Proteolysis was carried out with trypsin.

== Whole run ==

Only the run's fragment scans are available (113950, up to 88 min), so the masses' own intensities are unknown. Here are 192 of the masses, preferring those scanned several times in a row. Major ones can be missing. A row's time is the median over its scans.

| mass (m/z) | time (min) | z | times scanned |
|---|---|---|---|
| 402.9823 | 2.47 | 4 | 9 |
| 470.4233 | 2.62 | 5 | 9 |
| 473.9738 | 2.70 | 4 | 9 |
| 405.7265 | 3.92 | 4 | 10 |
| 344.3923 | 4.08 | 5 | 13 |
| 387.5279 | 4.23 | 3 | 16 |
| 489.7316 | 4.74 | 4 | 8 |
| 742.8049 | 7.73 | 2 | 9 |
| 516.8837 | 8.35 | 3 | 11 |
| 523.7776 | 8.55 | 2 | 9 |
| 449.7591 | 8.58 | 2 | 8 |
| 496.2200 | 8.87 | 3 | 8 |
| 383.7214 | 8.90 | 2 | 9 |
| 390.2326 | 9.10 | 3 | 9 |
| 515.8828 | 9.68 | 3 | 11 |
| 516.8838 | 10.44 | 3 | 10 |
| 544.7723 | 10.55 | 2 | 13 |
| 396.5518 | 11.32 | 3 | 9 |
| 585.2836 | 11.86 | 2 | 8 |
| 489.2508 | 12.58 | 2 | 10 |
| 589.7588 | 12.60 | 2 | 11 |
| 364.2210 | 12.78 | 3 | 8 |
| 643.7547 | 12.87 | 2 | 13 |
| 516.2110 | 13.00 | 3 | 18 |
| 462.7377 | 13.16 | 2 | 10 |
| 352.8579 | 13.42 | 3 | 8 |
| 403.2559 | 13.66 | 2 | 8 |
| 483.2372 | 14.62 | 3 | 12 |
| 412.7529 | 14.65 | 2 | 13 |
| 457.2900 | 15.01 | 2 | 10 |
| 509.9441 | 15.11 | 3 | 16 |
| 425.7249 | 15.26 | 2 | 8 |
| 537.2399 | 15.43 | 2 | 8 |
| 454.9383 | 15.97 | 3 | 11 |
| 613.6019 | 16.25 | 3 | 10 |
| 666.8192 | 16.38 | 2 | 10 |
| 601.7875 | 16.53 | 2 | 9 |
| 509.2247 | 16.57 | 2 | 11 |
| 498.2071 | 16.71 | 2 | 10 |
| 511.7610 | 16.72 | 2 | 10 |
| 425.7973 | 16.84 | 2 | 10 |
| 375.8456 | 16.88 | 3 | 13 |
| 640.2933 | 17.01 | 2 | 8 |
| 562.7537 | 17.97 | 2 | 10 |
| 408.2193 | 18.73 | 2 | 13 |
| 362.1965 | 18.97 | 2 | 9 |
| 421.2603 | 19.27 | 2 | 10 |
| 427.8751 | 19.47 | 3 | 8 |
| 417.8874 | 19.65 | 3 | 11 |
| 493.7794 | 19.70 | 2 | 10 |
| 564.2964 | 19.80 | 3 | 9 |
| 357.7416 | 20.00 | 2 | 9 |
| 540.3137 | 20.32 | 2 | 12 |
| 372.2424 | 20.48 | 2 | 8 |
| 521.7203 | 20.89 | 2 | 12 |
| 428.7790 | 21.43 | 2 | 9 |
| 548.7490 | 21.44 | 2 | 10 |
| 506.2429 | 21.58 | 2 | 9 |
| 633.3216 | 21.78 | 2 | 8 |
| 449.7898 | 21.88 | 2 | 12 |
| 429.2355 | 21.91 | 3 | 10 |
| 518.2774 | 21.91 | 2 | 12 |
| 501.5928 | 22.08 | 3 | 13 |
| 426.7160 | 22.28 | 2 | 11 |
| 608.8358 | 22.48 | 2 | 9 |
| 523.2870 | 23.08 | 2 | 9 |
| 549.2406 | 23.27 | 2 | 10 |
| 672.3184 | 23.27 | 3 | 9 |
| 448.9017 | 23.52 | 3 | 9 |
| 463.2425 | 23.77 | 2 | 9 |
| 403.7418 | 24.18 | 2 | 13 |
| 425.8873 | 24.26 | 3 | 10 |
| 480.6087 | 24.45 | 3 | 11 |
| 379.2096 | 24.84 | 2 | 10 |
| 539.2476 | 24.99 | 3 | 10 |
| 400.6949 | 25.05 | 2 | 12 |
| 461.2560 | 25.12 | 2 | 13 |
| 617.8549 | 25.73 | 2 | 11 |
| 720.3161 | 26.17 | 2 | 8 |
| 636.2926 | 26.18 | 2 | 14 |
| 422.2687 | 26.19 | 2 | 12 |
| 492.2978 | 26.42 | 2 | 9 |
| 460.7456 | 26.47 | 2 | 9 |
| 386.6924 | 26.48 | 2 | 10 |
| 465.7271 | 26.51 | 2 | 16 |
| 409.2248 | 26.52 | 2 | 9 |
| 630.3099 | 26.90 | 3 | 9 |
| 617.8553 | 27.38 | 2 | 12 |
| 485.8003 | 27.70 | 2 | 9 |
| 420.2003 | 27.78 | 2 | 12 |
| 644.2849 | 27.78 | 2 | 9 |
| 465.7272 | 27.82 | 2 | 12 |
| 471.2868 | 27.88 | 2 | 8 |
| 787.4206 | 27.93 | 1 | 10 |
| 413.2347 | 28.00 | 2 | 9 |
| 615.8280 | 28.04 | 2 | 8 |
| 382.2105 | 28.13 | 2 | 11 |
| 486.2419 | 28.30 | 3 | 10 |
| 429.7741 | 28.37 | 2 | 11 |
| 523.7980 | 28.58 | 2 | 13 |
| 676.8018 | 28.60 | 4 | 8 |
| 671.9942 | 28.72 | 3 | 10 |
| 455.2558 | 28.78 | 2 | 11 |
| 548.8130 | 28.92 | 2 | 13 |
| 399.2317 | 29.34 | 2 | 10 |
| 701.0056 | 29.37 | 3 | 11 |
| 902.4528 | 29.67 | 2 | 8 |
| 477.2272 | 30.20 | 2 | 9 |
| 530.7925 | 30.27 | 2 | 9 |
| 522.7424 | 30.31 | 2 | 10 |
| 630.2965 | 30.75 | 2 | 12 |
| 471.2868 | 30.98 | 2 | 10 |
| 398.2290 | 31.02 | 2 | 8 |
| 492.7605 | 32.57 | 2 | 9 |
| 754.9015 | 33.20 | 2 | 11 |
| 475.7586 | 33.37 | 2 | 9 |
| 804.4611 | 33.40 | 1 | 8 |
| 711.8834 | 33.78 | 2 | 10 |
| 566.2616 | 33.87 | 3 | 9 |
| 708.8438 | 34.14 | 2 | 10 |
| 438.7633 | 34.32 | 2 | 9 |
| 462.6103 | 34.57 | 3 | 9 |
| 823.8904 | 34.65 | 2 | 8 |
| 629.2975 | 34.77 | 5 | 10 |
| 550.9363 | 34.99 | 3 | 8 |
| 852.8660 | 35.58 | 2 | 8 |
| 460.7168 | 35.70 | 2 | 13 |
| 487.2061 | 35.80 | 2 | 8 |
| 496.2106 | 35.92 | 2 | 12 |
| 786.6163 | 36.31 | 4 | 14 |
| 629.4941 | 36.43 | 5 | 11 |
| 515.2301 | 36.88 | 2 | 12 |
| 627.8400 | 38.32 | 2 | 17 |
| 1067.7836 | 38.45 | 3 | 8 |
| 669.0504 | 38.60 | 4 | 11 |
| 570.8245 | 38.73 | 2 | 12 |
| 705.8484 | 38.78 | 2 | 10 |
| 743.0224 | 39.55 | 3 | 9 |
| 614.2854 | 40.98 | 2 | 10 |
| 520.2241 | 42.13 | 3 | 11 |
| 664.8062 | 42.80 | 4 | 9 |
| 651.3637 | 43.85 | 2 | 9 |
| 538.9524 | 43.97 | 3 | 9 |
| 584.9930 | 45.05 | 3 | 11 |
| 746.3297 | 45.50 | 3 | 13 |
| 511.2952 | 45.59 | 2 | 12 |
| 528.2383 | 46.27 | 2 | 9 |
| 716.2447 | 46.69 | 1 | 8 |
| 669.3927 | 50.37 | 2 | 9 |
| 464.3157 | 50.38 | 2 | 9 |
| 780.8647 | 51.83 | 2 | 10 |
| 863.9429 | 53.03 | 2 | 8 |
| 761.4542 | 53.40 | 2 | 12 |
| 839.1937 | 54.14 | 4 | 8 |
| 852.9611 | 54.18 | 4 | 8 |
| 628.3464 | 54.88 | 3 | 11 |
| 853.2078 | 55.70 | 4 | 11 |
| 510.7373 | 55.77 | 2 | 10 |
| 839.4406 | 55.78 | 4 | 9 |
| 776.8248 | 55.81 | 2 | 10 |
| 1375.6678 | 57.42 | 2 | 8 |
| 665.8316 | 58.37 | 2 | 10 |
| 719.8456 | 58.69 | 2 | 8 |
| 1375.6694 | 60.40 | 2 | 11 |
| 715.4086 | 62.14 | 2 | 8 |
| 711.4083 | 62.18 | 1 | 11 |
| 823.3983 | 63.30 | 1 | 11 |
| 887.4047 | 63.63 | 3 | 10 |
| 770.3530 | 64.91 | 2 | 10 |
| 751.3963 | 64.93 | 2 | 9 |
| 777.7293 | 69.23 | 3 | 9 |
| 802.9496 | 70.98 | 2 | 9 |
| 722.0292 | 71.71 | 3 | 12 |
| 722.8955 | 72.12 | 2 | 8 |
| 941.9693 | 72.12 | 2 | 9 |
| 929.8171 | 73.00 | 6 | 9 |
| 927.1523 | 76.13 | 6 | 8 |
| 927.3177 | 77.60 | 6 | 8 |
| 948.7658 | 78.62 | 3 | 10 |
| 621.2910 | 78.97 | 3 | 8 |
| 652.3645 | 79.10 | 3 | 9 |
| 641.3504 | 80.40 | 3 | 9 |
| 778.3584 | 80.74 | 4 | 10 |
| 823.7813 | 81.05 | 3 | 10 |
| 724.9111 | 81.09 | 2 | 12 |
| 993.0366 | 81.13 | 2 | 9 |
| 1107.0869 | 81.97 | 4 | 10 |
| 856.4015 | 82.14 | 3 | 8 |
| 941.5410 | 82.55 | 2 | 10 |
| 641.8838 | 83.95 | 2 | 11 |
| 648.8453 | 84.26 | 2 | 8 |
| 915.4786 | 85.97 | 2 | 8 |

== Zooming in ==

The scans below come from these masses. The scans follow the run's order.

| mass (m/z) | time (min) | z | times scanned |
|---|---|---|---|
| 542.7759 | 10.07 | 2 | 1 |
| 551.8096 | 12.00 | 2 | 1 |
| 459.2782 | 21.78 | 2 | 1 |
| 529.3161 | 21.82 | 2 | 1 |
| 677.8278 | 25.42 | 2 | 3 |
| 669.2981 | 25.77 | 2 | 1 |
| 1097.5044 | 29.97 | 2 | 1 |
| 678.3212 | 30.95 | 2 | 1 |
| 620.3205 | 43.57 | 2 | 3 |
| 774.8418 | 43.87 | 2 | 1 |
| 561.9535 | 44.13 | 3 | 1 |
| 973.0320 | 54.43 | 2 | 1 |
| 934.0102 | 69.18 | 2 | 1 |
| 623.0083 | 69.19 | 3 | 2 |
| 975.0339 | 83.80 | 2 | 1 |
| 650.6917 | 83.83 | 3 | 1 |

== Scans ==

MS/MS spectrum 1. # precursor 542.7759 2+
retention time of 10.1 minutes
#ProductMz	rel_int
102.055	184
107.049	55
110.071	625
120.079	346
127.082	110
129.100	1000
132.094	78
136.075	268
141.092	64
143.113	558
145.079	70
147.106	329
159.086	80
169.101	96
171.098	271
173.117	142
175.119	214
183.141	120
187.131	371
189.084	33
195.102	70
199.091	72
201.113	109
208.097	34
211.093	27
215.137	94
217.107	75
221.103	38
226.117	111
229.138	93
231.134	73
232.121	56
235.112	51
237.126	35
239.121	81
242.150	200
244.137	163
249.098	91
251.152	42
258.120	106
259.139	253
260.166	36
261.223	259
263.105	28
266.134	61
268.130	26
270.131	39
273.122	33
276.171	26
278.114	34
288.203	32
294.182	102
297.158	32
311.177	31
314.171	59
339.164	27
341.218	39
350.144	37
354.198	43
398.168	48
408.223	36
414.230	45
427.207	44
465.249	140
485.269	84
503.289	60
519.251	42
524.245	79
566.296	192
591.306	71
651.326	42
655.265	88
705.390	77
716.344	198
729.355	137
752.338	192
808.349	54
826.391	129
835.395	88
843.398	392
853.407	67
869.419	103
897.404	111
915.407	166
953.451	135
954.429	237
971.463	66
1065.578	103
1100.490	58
Peaks accounted for: 294.182 y2, 408.223 y3, 465.249 y4, 566.296 y5, 729.355 y6, 843.398 y7, 971.463 y8, 242.150 b2, 519.251 b4, 276.171 y2-H2O, 953.451 y8-H2O, 954.429 y8-NH3, 339.164 b3-NH3, 120.079 F immonium, 136.075 Y immonium
Candidate sequences:
  LQNYTGNFK (confidence 0.99)

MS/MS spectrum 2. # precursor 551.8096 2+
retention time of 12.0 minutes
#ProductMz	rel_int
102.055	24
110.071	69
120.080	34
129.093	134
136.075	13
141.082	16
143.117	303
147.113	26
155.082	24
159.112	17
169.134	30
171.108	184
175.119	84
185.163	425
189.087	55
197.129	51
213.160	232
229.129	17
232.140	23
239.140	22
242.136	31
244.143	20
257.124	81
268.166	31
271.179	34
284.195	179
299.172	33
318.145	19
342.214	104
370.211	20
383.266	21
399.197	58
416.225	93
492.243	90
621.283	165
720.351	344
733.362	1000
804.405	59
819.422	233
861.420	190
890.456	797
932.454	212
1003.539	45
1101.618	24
Peaks accounted for: 175.119 y1, 492.243 y4, 621.283 y5, 720.351 y6, 819.422 y7, 890.456 y8, 1003.539 y9, 213.160 b2, 284.195 b3, 383.266 b4, 185.163 a2, 189.087 internal ST, 102.055 E immonium
Candidate sequences:
  VIAVVESTER (confidence 0.99)

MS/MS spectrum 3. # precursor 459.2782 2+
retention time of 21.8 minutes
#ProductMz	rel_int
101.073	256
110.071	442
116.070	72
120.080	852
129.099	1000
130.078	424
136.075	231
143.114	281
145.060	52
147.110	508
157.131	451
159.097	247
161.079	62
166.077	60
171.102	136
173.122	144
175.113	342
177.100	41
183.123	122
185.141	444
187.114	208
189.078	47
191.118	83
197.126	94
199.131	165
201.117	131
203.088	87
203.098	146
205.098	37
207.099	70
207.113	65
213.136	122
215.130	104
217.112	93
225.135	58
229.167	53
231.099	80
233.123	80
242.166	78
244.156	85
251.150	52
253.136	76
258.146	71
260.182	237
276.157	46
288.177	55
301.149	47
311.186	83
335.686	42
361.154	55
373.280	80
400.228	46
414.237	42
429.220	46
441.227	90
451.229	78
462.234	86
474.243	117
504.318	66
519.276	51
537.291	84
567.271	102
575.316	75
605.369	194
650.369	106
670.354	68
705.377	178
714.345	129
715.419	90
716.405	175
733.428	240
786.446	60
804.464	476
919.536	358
Peaks accounted for: 373.280 y3, 504.318 y4, 605.369 y5, 733.428 y6, 804.464 y7, 414.237 b4, 715.419 y6-H2O, 716.405 y6-NH3, 157.131 a2
Candidate sequences:
  LAQTMLLK (confidence 0.99)

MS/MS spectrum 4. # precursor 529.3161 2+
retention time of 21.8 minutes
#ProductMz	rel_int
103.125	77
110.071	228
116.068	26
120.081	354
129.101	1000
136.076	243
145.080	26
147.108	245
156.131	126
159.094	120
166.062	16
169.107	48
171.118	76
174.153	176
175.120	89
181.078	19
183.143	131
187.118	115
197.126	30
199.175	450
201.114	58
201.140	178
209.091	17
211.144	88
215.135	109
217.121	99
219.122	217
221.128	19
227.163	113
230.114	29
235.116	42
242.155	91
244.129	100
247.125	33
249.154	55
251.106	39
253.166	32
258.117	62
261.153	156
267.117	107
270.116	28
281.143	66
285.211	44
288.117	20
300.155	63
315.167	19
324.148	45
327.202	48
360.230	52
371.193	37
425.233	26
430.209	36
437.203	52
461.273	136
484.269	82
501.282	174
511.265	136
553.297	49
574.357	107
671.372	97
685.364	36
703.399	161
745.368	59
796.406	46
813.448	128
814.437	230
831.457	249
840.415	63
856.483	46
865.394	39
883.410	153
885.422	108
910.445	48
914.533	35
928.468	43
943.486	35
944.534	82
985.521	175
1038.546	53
Peaks accounted for: 261.153 y2, 360.230 y3, 461.273 y4, 574.357 y5, 703.399 y6, 831.457 y7, 944.534 y8, 484.269 b4, 129.101 y1-H2O, 244.129 y2-NH3, 813.448 y7-H2O, 814.437 y7-NH3
Candidate sequences:
  LLQELTVNK (confidence 0.99)

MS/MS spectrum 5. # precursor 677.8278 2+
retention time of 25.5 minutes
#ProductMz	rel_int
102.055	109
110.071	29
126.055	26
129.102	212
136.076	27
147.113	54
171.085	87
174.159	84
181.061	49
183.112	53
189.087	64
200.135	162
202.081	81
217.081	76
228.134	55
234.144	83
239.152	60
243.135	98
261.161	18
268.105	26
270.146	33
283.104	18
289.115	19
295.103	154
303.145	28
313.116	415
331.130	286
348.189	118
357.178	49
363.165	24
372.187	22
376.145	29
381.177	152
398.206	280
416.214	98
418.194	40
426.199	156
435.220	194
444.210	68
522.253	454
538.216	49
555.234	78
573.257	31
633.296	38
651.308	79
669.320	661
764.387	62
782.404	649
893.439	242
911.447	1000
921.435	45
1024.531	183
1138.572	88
Peaks accounted for: 147.113 y1, 234.144 y2, 348.189 y3, 435.220 y4, 522.253 y5, 669.320 y6, 782.404 y7, 911.447 y8, 1024.531 y9, 1138.572 y10, 217.081 b2, 444.210 b4, 573.257 b5, 129.102 y1-H2O, 418.194 y4-NH3, 651.308 y6-H2O, 764.387 y7-H2O, 893.439 y8-H2O, 313.116 b3-H2O, 426.199 b4-H2O, 102.055 a1, 189.087 a2, 416.214 a4, 202.081 internal SN, 228.134 internal NI, 243.135 internal IE, 261.161 internal LF, 289.115 internal SSN, 357.178 internal NIE, 376.145 internal SSNS
Candidate sequences:
  ESNIELFSSNSK (confidence 0.99)

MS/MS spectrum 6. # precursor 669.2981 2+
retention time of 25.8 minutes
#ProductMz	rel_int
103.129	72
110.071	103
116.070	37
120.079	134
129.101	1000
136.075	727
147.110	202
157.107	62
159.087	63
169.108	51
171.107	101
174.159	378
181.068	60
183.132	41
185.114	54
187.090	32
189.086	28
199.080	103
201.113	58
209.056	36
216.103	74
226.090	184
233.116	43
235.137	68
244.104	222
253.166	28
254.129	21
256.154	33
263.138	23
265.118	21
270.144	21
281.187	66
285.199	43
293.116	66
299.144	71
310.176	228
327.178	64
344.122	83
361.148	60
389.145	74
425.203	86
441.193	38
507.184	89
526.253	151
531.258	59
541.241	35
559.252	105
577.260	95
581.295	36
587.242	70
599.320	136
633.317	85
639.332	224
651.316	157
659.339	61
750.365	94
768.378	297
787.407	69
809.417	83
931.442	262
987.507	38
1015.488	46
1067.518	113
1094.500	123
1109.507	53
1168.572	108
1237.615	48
Peaks accounted for: 147.110 y1, 310.176 y2, 425.203 y3, 526.253 y4, 639.332 y5, 768.378 y6, 931.442 y7, 1094.500 y8, 129.101 y1-H2O, 750.365 y6-H2O, 389.145 b3-H2O, 136.075 Y immonium
Candidate sequences:
  ENYYELTDYK (confidence 0.99)

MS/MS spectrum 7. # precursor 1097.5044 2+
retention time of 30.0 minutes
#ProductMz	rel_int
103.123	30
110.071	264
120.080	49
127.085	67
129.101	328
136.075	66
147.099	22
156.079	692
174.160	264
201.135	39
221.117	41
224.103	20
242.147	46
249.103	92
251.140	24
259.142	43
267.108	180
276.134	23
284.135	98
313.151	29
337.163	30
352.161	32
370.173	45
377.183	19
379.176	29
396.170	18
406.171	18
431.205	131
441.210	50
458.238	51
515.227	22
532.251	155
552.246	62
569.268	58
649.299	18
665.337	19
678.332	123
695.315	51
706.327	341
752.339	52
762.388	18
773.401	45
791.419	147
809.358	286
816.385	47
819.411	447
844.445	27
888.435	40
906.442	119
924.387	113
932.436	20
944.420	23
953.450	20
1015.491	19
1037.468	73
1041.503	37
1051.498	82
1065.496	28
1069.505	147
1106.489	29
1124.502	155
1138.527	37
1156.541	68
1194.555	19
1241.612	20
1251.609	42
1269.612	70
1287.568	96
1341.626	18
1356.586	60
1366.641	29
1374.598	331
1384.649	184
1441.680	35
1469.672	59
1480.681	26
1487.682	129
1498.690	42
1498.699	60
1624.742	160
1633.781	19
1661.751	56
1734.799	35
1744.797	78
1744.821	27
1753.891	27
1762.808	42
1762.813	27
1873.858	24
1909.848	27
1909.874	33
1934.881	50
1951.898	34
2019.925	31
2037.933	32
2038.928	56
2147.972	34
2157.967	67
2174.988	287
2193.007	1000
Peaks accounted for: 156.079 y1, 370.173 b4, 441.210 b5, 569.268 b6, 706.327 b7, 819.411 b8, 906.442 b9, 1069.505 b10, 1156.541 b11, 1269.612 b12, 1384.649 b13, 1441.680 b14, 1498.690 b15, 1661.751 b16, 1762.808 b17, 1909.874 b18, 2038.928 b19, 267.108 y2-H2O, 515.227 y4-H2O, 1934.881 y17-H2O, 224.103 b3-H2O, 352.161 b4-H2O, 552.246 b6-NH3, 888.435 b9-H2O, 1051.498 b10-H2O, 1138.527 b11-H2O, 1251.609 b12-H2O, 1366.641 b13-H2O, 1480.681 b15-H2O, 1744.797 b17-H2O, 127.085 a2, 678.332 a7, 791.419 a8, 1734.799 a17, 313.151 internal PSQ, 337.163 internal AQH, 110.071 H immonium, 120.080 F immonium, 136.075 Y immonium
Candidate sequences:
  GPSQAQHISYSLDGGYTFEH (confidence 0.90)

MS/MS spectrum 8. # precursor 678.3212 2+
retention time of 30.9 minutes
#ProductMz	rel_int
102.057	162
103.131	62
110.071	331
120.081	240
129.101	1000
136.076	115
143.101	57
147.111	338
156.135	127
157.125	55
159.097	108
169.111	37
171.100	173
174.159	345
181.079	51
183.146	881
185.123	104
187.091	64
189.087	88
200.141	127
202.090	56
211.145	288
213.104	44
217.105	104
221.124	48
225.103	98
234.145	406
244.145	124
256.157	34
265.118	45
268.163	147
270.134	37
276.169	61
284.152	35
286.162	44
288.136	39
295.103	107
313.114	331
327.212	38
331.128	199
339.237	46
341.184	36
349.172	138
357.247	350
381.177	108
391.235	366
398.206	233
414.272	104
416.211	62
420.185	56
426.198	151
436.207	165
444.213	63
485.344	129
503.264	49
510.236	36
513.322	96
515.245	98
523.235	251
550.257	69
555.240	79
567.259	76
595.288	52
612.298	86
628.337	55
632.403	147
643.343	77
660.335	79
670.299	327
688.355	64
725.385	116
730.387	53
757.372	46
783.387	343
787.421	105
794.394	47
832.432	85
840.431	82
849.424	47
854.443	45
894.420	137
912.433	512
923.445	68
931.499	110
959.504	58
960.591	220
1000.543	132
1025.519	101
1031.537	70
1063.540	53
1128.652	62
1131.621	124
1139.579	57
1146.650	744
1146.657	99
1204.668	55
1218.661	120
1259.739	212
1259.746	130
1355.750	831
Compared with scan 5, this peptide measures about 0.99 Da heavier. Shared peaks include that scan's b4, y1 and y2. Moved by the same mass: that scan's y3 to 349.172, y4 to 436.207, y5 to 523.235, y6 to 670.299, y7 to 783.387.
Peaks accounted for: 147.111 y1, 234.145 y2, 349.172 y3, 436.207 y4, 523.235 y5, 670.299 y6, 783.387 y7, 912.433 y8, 1025.519 y9, 1139.579 y10, 331.128 b3, 444.213 b4, 129.101 y1-H2O, 894.420 y8-H2O, 313.114 b3-H2O, 426.198 b4-H2O, 555.240 b5-H2O, 102.057 a1, 189.087 a2, 416.211 a4, 120.081 F immonium
Candidate sequences:
  ESNIELFSSN(deam)SK (confidence 0.99)

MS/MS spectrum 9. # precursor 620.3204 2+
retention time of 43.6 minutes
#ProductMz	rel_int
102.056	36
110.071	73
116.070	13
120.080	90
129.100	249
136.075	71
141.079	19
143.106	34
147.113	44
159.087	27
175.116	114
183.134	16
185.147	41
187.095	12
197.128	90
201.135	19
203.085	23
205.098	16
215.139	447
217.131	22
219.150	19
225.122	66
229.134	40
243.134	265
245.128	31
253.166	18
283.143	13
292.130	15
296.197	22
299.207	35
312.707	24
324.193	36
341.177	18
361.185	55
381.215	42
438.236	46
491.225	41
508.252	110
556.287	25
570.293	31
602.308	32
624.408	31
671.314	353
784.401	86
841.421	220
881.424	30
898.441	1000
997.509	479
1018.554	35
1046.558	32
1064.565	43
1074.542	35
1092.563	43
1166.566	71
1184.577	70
Peaks accounted for: 361.185 y3, 508.252 y4, 671.314 y5, 784.401 y6, 841.421 y7, 898.441 y8, 997.509 y9, 243.134 b2, 491.225 y4-NH3, 225.122 b2-H2O, 324.193 b3-H2O, 381.215 b4-H2O, 438.236 b5-H2O, 102.056 a1, 215.139 a2, 205.098 internal FG, 120.080 F immonium, 136.075 Y immonium
Candidate sequences:
  ELVGGIYFGER (confidence 0.99)

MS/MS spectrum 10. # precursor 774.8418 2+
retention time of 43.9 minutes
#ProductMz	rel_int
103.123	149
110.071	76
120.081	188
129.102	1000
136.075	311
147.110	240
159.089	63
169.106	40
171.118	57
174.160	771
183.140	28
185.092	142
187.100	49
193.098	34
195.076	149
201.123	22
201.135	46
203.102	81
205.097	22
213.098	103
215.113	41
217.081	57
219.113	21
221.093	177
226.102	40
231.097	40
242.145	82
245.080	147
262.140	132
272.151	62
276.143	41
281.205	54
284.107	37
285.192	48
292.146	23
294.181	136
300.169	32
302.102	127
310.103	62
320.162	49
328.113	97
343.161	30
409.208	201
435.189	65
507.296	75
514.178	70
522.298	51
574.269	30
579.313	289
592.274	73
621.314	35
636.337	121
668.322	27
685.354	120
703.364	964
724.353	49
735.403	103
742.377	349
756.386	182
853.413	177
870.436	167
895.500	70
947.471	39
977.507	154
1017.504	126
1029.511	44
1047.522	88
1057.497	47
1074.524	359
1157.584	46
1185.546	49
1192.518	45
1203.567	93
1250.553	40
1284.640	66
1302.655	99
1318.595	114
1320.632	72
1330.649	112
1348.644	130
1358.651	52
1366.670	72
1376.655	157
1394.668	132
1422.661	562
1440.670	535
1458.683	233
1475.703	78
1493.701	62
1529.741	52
Peaks accounted for: 262.140 y2, 409.208 y3, 579.313 y5, 742.377 y6, 870.436 y7, 1017.504 y8, 1074.524 y9, 1203.567 y10, 1318.595 y11, 231.097 b2, 129.102 y1-H2O, 853.413 y7-NH3, 1057.497 y9-NH3, 328.113 b3-H2O, 514.178 b5-H2O, 203.102 a2, 120.081 F immonium, 136.075 Y immonium
Candidate sequences:
  ETDEGFQYGLFDK (confidence 0.90)

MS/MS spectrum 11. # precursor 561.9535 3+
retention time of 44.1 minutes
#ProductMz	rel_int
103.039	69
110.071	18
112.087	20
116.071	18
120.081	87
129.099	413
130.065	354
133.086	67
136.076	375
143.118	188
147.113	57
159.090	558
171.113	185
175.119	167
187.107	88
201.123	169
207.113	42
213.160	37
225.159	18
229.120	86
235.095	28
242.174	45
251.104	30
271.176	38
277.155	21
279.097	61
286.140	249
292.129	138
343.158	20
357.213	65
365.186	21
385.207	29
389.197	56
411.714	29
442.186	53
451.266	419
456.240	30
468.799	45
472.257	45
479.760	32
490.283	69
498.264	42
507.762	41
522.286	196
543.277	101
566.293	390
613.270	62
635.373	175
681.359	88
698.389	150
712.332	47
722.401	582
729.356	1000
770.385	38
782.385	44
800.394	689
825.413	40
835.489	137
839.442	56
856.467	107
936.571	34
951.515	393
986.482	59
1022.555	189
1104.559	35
Peaks accounted for: 175.119 y1, 451.266 y3, 566.293 y4, 729.356 y5, 365.186 y5++, 800.394 y6, 357.213 b3, 698.389 b6, 271.176 y2-NH3, 712.332 y5-NH3, 782.385 y6-H2O, 225.159 b2-NH3, 681.359 b6-NH3, 201.123 internal DL-CO, 229.120 internal DL, 251.104 internal YD-CO, 277.155 internal YL, 279.097 internal YD, 112.087 R-NH3 immonium, 136.076 Y immonium, 159.090 W immonium
Candidate sequences:
  LKDLNNWAYDYLR (confidence 0.99)

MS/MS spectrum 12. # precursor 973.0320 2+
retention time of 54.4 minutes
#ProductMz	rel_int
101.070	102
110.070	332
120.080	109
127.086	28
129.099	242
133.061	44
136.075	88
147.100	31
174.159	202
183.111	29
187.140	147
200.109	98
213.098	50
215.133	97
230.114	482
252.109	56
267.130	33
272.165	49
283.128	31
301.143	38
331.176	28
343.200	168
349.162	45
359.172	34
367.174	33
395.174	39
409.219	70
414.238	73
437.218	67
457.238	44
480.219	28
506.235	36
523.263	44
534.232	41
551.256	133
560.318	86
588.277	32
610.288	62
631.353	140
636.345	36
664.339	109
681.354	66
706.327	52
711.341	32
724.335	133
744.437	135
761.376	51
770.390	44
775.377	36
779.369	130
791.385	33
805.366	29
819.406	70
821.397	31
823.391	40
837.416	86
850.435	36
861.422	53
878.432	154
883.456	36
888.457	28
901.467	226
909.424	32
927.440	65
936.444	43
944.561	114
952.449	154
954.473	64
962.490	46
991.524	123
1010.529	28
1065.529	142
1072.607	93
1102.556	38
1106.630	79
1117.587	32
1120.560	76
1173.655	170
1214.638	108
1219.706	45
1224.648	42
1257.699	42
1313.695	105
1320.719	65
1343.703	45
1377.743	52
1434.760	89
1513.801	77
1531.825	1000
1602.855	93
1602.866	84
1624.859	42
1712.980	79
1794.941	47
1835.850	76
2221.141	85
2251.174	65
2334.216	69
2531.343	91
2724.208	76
Peaks accounted for: 560.318 y5, 631.353 y6, 744.437 y7, 944.561 y9, 1072.607 y10, 1173.655 y11, 1320.719 y12, 1377.743 y13, 1434.760 y14, 1531.825 y15, 1602.855 y16, 343.200 b3, 414.238 b4, 1513.801 y15-H2O, 187.140 a2, 230.114 internal AGT, 359.172 internal PGGF, 588.277 internal PGGFTQ, 101.070 Q immonium, 120.080 F immonium
Candidate sequences:
  TIQAPGGFTQSIIAGTLNR (confidence 0.98)

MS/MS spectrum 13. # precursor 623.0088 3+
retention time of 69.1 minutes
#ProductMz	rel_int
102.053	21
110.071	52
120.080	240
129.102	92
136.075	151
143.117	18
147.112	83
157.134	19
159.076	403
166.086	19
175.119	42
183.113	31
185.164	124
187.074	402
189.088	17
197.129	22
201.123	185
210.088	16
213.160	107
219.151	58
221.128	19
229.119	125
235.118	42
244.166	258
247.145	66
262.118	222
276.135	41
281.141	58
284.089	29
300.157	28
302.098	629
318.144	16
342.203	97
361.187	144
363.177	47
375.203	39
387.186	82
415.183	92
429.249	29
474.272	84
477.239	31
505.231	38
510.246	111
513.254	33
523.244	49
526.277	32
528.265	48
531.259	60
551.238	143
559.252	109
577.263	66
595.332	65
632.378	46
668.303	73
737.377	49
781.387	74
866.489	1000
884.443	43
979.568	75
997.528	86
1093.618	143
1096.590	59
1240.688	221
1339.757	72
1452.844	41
Peaks accounted for: 147.112 y1, 244.166 y2, 632.378 y5, 866.489 y7, 979.568 y8, 1093.618 y9, 1240.688 y10, 1339.757 y11, 1452.844 y12, 187.074 b2, 302.098 b3, 415.183 b4, 528.265 b5, 129.102 y1-H2O, 284.089 b3-H2O, 159.076 a2, 387.186 a4, 185.164 internal LV-CO, 201.123 internal DI-CO, 213.160 internal LV, 219.151 internal VF-CO, 229.119 internal DI, 235.118 internal PH, 247.145 internal VF, 262.118 internal FN, 276.135 internal QF, 300.157 internal ADI, 342.203 internal DIL, 361.187 internal VFN, 363.177 internal PHQ, 375.203 internal FNI, 474.272 internal LVFN, 510.246 internal PHQF, 526.277 internal HQFL, 110.071 H immonium, 120.080 F immonium
Candidate sequences:
  DADILVFNIPHQFLPK (confidence 0.99)

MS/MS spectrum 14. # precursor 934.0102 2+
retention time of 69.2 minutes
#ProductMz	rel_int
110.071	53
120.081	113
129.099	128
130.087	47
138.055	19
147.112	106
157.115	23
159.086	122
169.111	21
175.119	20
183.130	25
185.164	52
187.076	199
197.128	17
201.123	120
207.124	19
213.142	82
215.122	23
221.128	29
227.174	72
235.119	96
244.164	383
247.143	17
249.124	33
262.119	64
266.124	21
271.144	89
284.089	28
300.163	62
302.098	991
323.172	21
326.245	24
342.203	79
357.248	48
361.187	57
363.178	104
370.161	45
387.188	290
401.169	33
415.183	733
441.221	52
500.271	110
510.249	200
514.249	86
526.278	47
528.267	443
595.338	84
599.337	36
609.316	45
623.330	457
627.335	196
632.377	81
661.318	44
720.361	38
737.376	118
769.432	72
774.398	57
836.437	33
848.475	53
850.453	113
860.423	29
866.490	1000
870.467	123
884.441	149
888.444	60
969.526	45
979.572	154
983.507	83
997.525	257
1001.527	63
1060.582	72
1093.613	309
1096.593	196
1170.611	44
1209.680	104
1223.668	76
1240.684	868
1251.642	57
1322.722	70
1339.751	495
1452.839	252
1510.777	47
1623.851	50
The same neutral mass as scan 13, in a different charge state and at about the same time. Recurring here: scan 13's y2, y5, y7, y8, y9, y10, y11 and y12.
Peaks accounted for: 147.112 y1, 244.164 y2, 357.248 y3, 632.377 y5, 769.432 y6, 866.490 y7, 979.572 y8, 1093.613 y9, 1240.684 y10, 1339.751 y11, 1452.839 y12, 302.098 b3, 415.183 b4, 528.267 b5, 627.335 b6, 774.398 b7, 888.444 b8, 1001.527 b9, 1510.777 b13, 1623.851 b14, 130.087 y1-NH3, 1223.668 y10-NH3, 1322.722 y11-NH3, 284.089 b3-H2O, 510.249 b5-H2O, 609.316 b6-H2O, 983.507 b9-H2O, 387.188 a4, 500.271 a5, 599.337 a6, 207.124 internal PH-CO, 227.174 internal IL, 235.119 internal PH, 247.143 internal VF, 262.119 internal FN, 266.124 internal HQ, 326.245 internal ILV, 342.203 internal DIL, 361.187 internal VFN, 363.178 internal PHQ, 526.278 internal HQFL, 623.330 internal PHQFL, 110.071 H immonium, 120.081 F immonium
Candidate sequences:
  DADILVFNIPHQFLPK (confidence 0.99)

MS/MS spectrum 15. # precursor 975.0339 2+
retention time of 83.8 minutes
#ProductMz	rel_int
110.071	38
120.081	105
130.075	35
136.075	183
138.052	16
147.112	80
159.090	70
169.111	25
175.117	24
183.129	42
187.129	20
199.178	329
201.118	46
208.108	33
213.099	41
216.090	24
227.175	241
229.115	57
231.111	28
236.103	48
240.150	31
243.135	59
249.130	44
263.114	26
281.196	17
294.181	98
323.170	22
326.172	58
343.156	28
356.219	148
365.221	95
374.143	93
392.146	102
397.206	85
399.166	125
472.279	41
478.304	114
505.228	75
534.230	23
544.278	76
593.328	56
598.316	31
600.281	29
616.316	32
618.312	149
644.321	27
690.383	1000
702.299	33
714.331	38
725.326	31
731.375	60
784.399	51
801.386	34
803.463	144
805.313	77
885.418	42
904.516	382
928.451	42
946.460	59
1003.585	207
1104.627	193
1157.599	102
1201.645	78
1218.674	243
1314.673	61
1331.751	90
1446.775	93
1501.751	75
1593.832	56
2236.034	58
Peaks accounted for: 147.112 y1, 294.181 y2, 365.221 y3, 478.304 y4, 593.328 y5, 690.383 y6, 803.463 y7, 904.516 y8, 1003.585 y9, 1104.627 y10, 1218.674 y11, 1331.751 y12, 1446.775 y13, 1593.832 y14, 227.175 b2, 356.219 b3, 618.312 b5, 1201.645 y11-NH3, 199.178 a2, 243.135 internal IE, 326.172 internal IPD, 392.146 internal EFD, 397.206 internal PDLA, 505.228 internal IEFD, 544.278 internal PDLAF, 120.081 F immonium
Candidate sequences:
  LIEFDLNTVTIPDLAFK (confidence 0.99)

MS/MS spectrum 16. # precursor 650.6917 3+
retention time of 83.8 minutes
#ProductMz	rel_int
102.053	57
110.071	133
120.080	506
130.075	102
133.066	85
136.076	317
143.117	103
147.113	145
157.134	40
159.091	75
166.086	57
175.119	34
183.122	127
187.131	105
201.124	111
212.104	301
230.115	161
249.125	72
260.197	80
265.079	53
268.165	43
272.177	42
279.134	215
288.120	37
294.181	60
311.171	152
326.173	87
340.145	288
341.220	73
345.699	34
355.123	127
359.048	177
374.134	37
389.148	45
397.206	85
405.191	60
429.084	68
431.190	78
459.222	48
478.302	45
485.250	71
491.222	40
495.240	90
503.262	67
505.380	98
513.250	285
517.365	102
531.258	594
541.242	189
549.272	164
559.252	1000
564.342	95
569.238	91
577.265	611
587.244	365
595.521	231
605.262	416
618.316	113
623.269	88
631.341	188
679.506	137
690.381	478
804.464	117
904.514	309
Peaks accounted for: 147.113 y1, 294.181 y2, 478.302 y4, 690.381 y6, 904.514 y8, 618.316 b5, 120.080 F immonium
Candidate sequences:
  LIEFDLNTVTIPDLAFK isolated at M+1 (confidence 0.60)
  LIEFDLN(deam)TVTIPDLAFK (confidence 0.05)
  none of these (confidence 0.35)

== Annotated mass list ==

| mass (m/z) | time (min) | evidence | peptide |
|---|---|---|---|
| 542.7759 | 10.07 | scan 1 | LQNYTGNFK |
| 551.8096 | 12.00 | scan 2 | VIAVVESTER |
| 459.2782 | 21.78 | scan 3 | LAQTMLLK |
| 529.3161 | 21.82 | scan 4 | LLQELTVNK |
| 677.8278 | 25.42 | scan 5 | ESNIELFSSNSK |
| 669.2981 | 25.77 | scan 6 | ENYYELTDYK |
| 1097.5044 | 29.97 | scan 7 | GPSQAQHISYSLDGGYTFEH |
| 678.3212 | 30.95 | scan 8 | ESNIELFSSN(deam)SK |
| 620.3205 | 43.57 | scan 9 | ELVGGIYFGER |
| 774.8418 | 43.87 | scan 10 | ETDEGFQYGLFDK |
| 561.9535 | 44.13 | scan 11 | LKDLNNWAYDYLR |
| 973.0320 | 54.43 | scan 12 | TIQAPGGFTQSIIAGTLNR |
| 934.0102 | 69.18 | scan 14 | DADILVFNIPHQFLPK |
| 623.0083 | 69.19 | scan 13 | DADILVFNIPHQFLPK |
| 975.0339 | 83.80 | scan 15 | LIEFDLNTVTIPDLAFK |
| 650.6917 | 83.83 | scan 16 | LIEFDLNTVTIPDLAFK isolated at M+1 (uncertain) |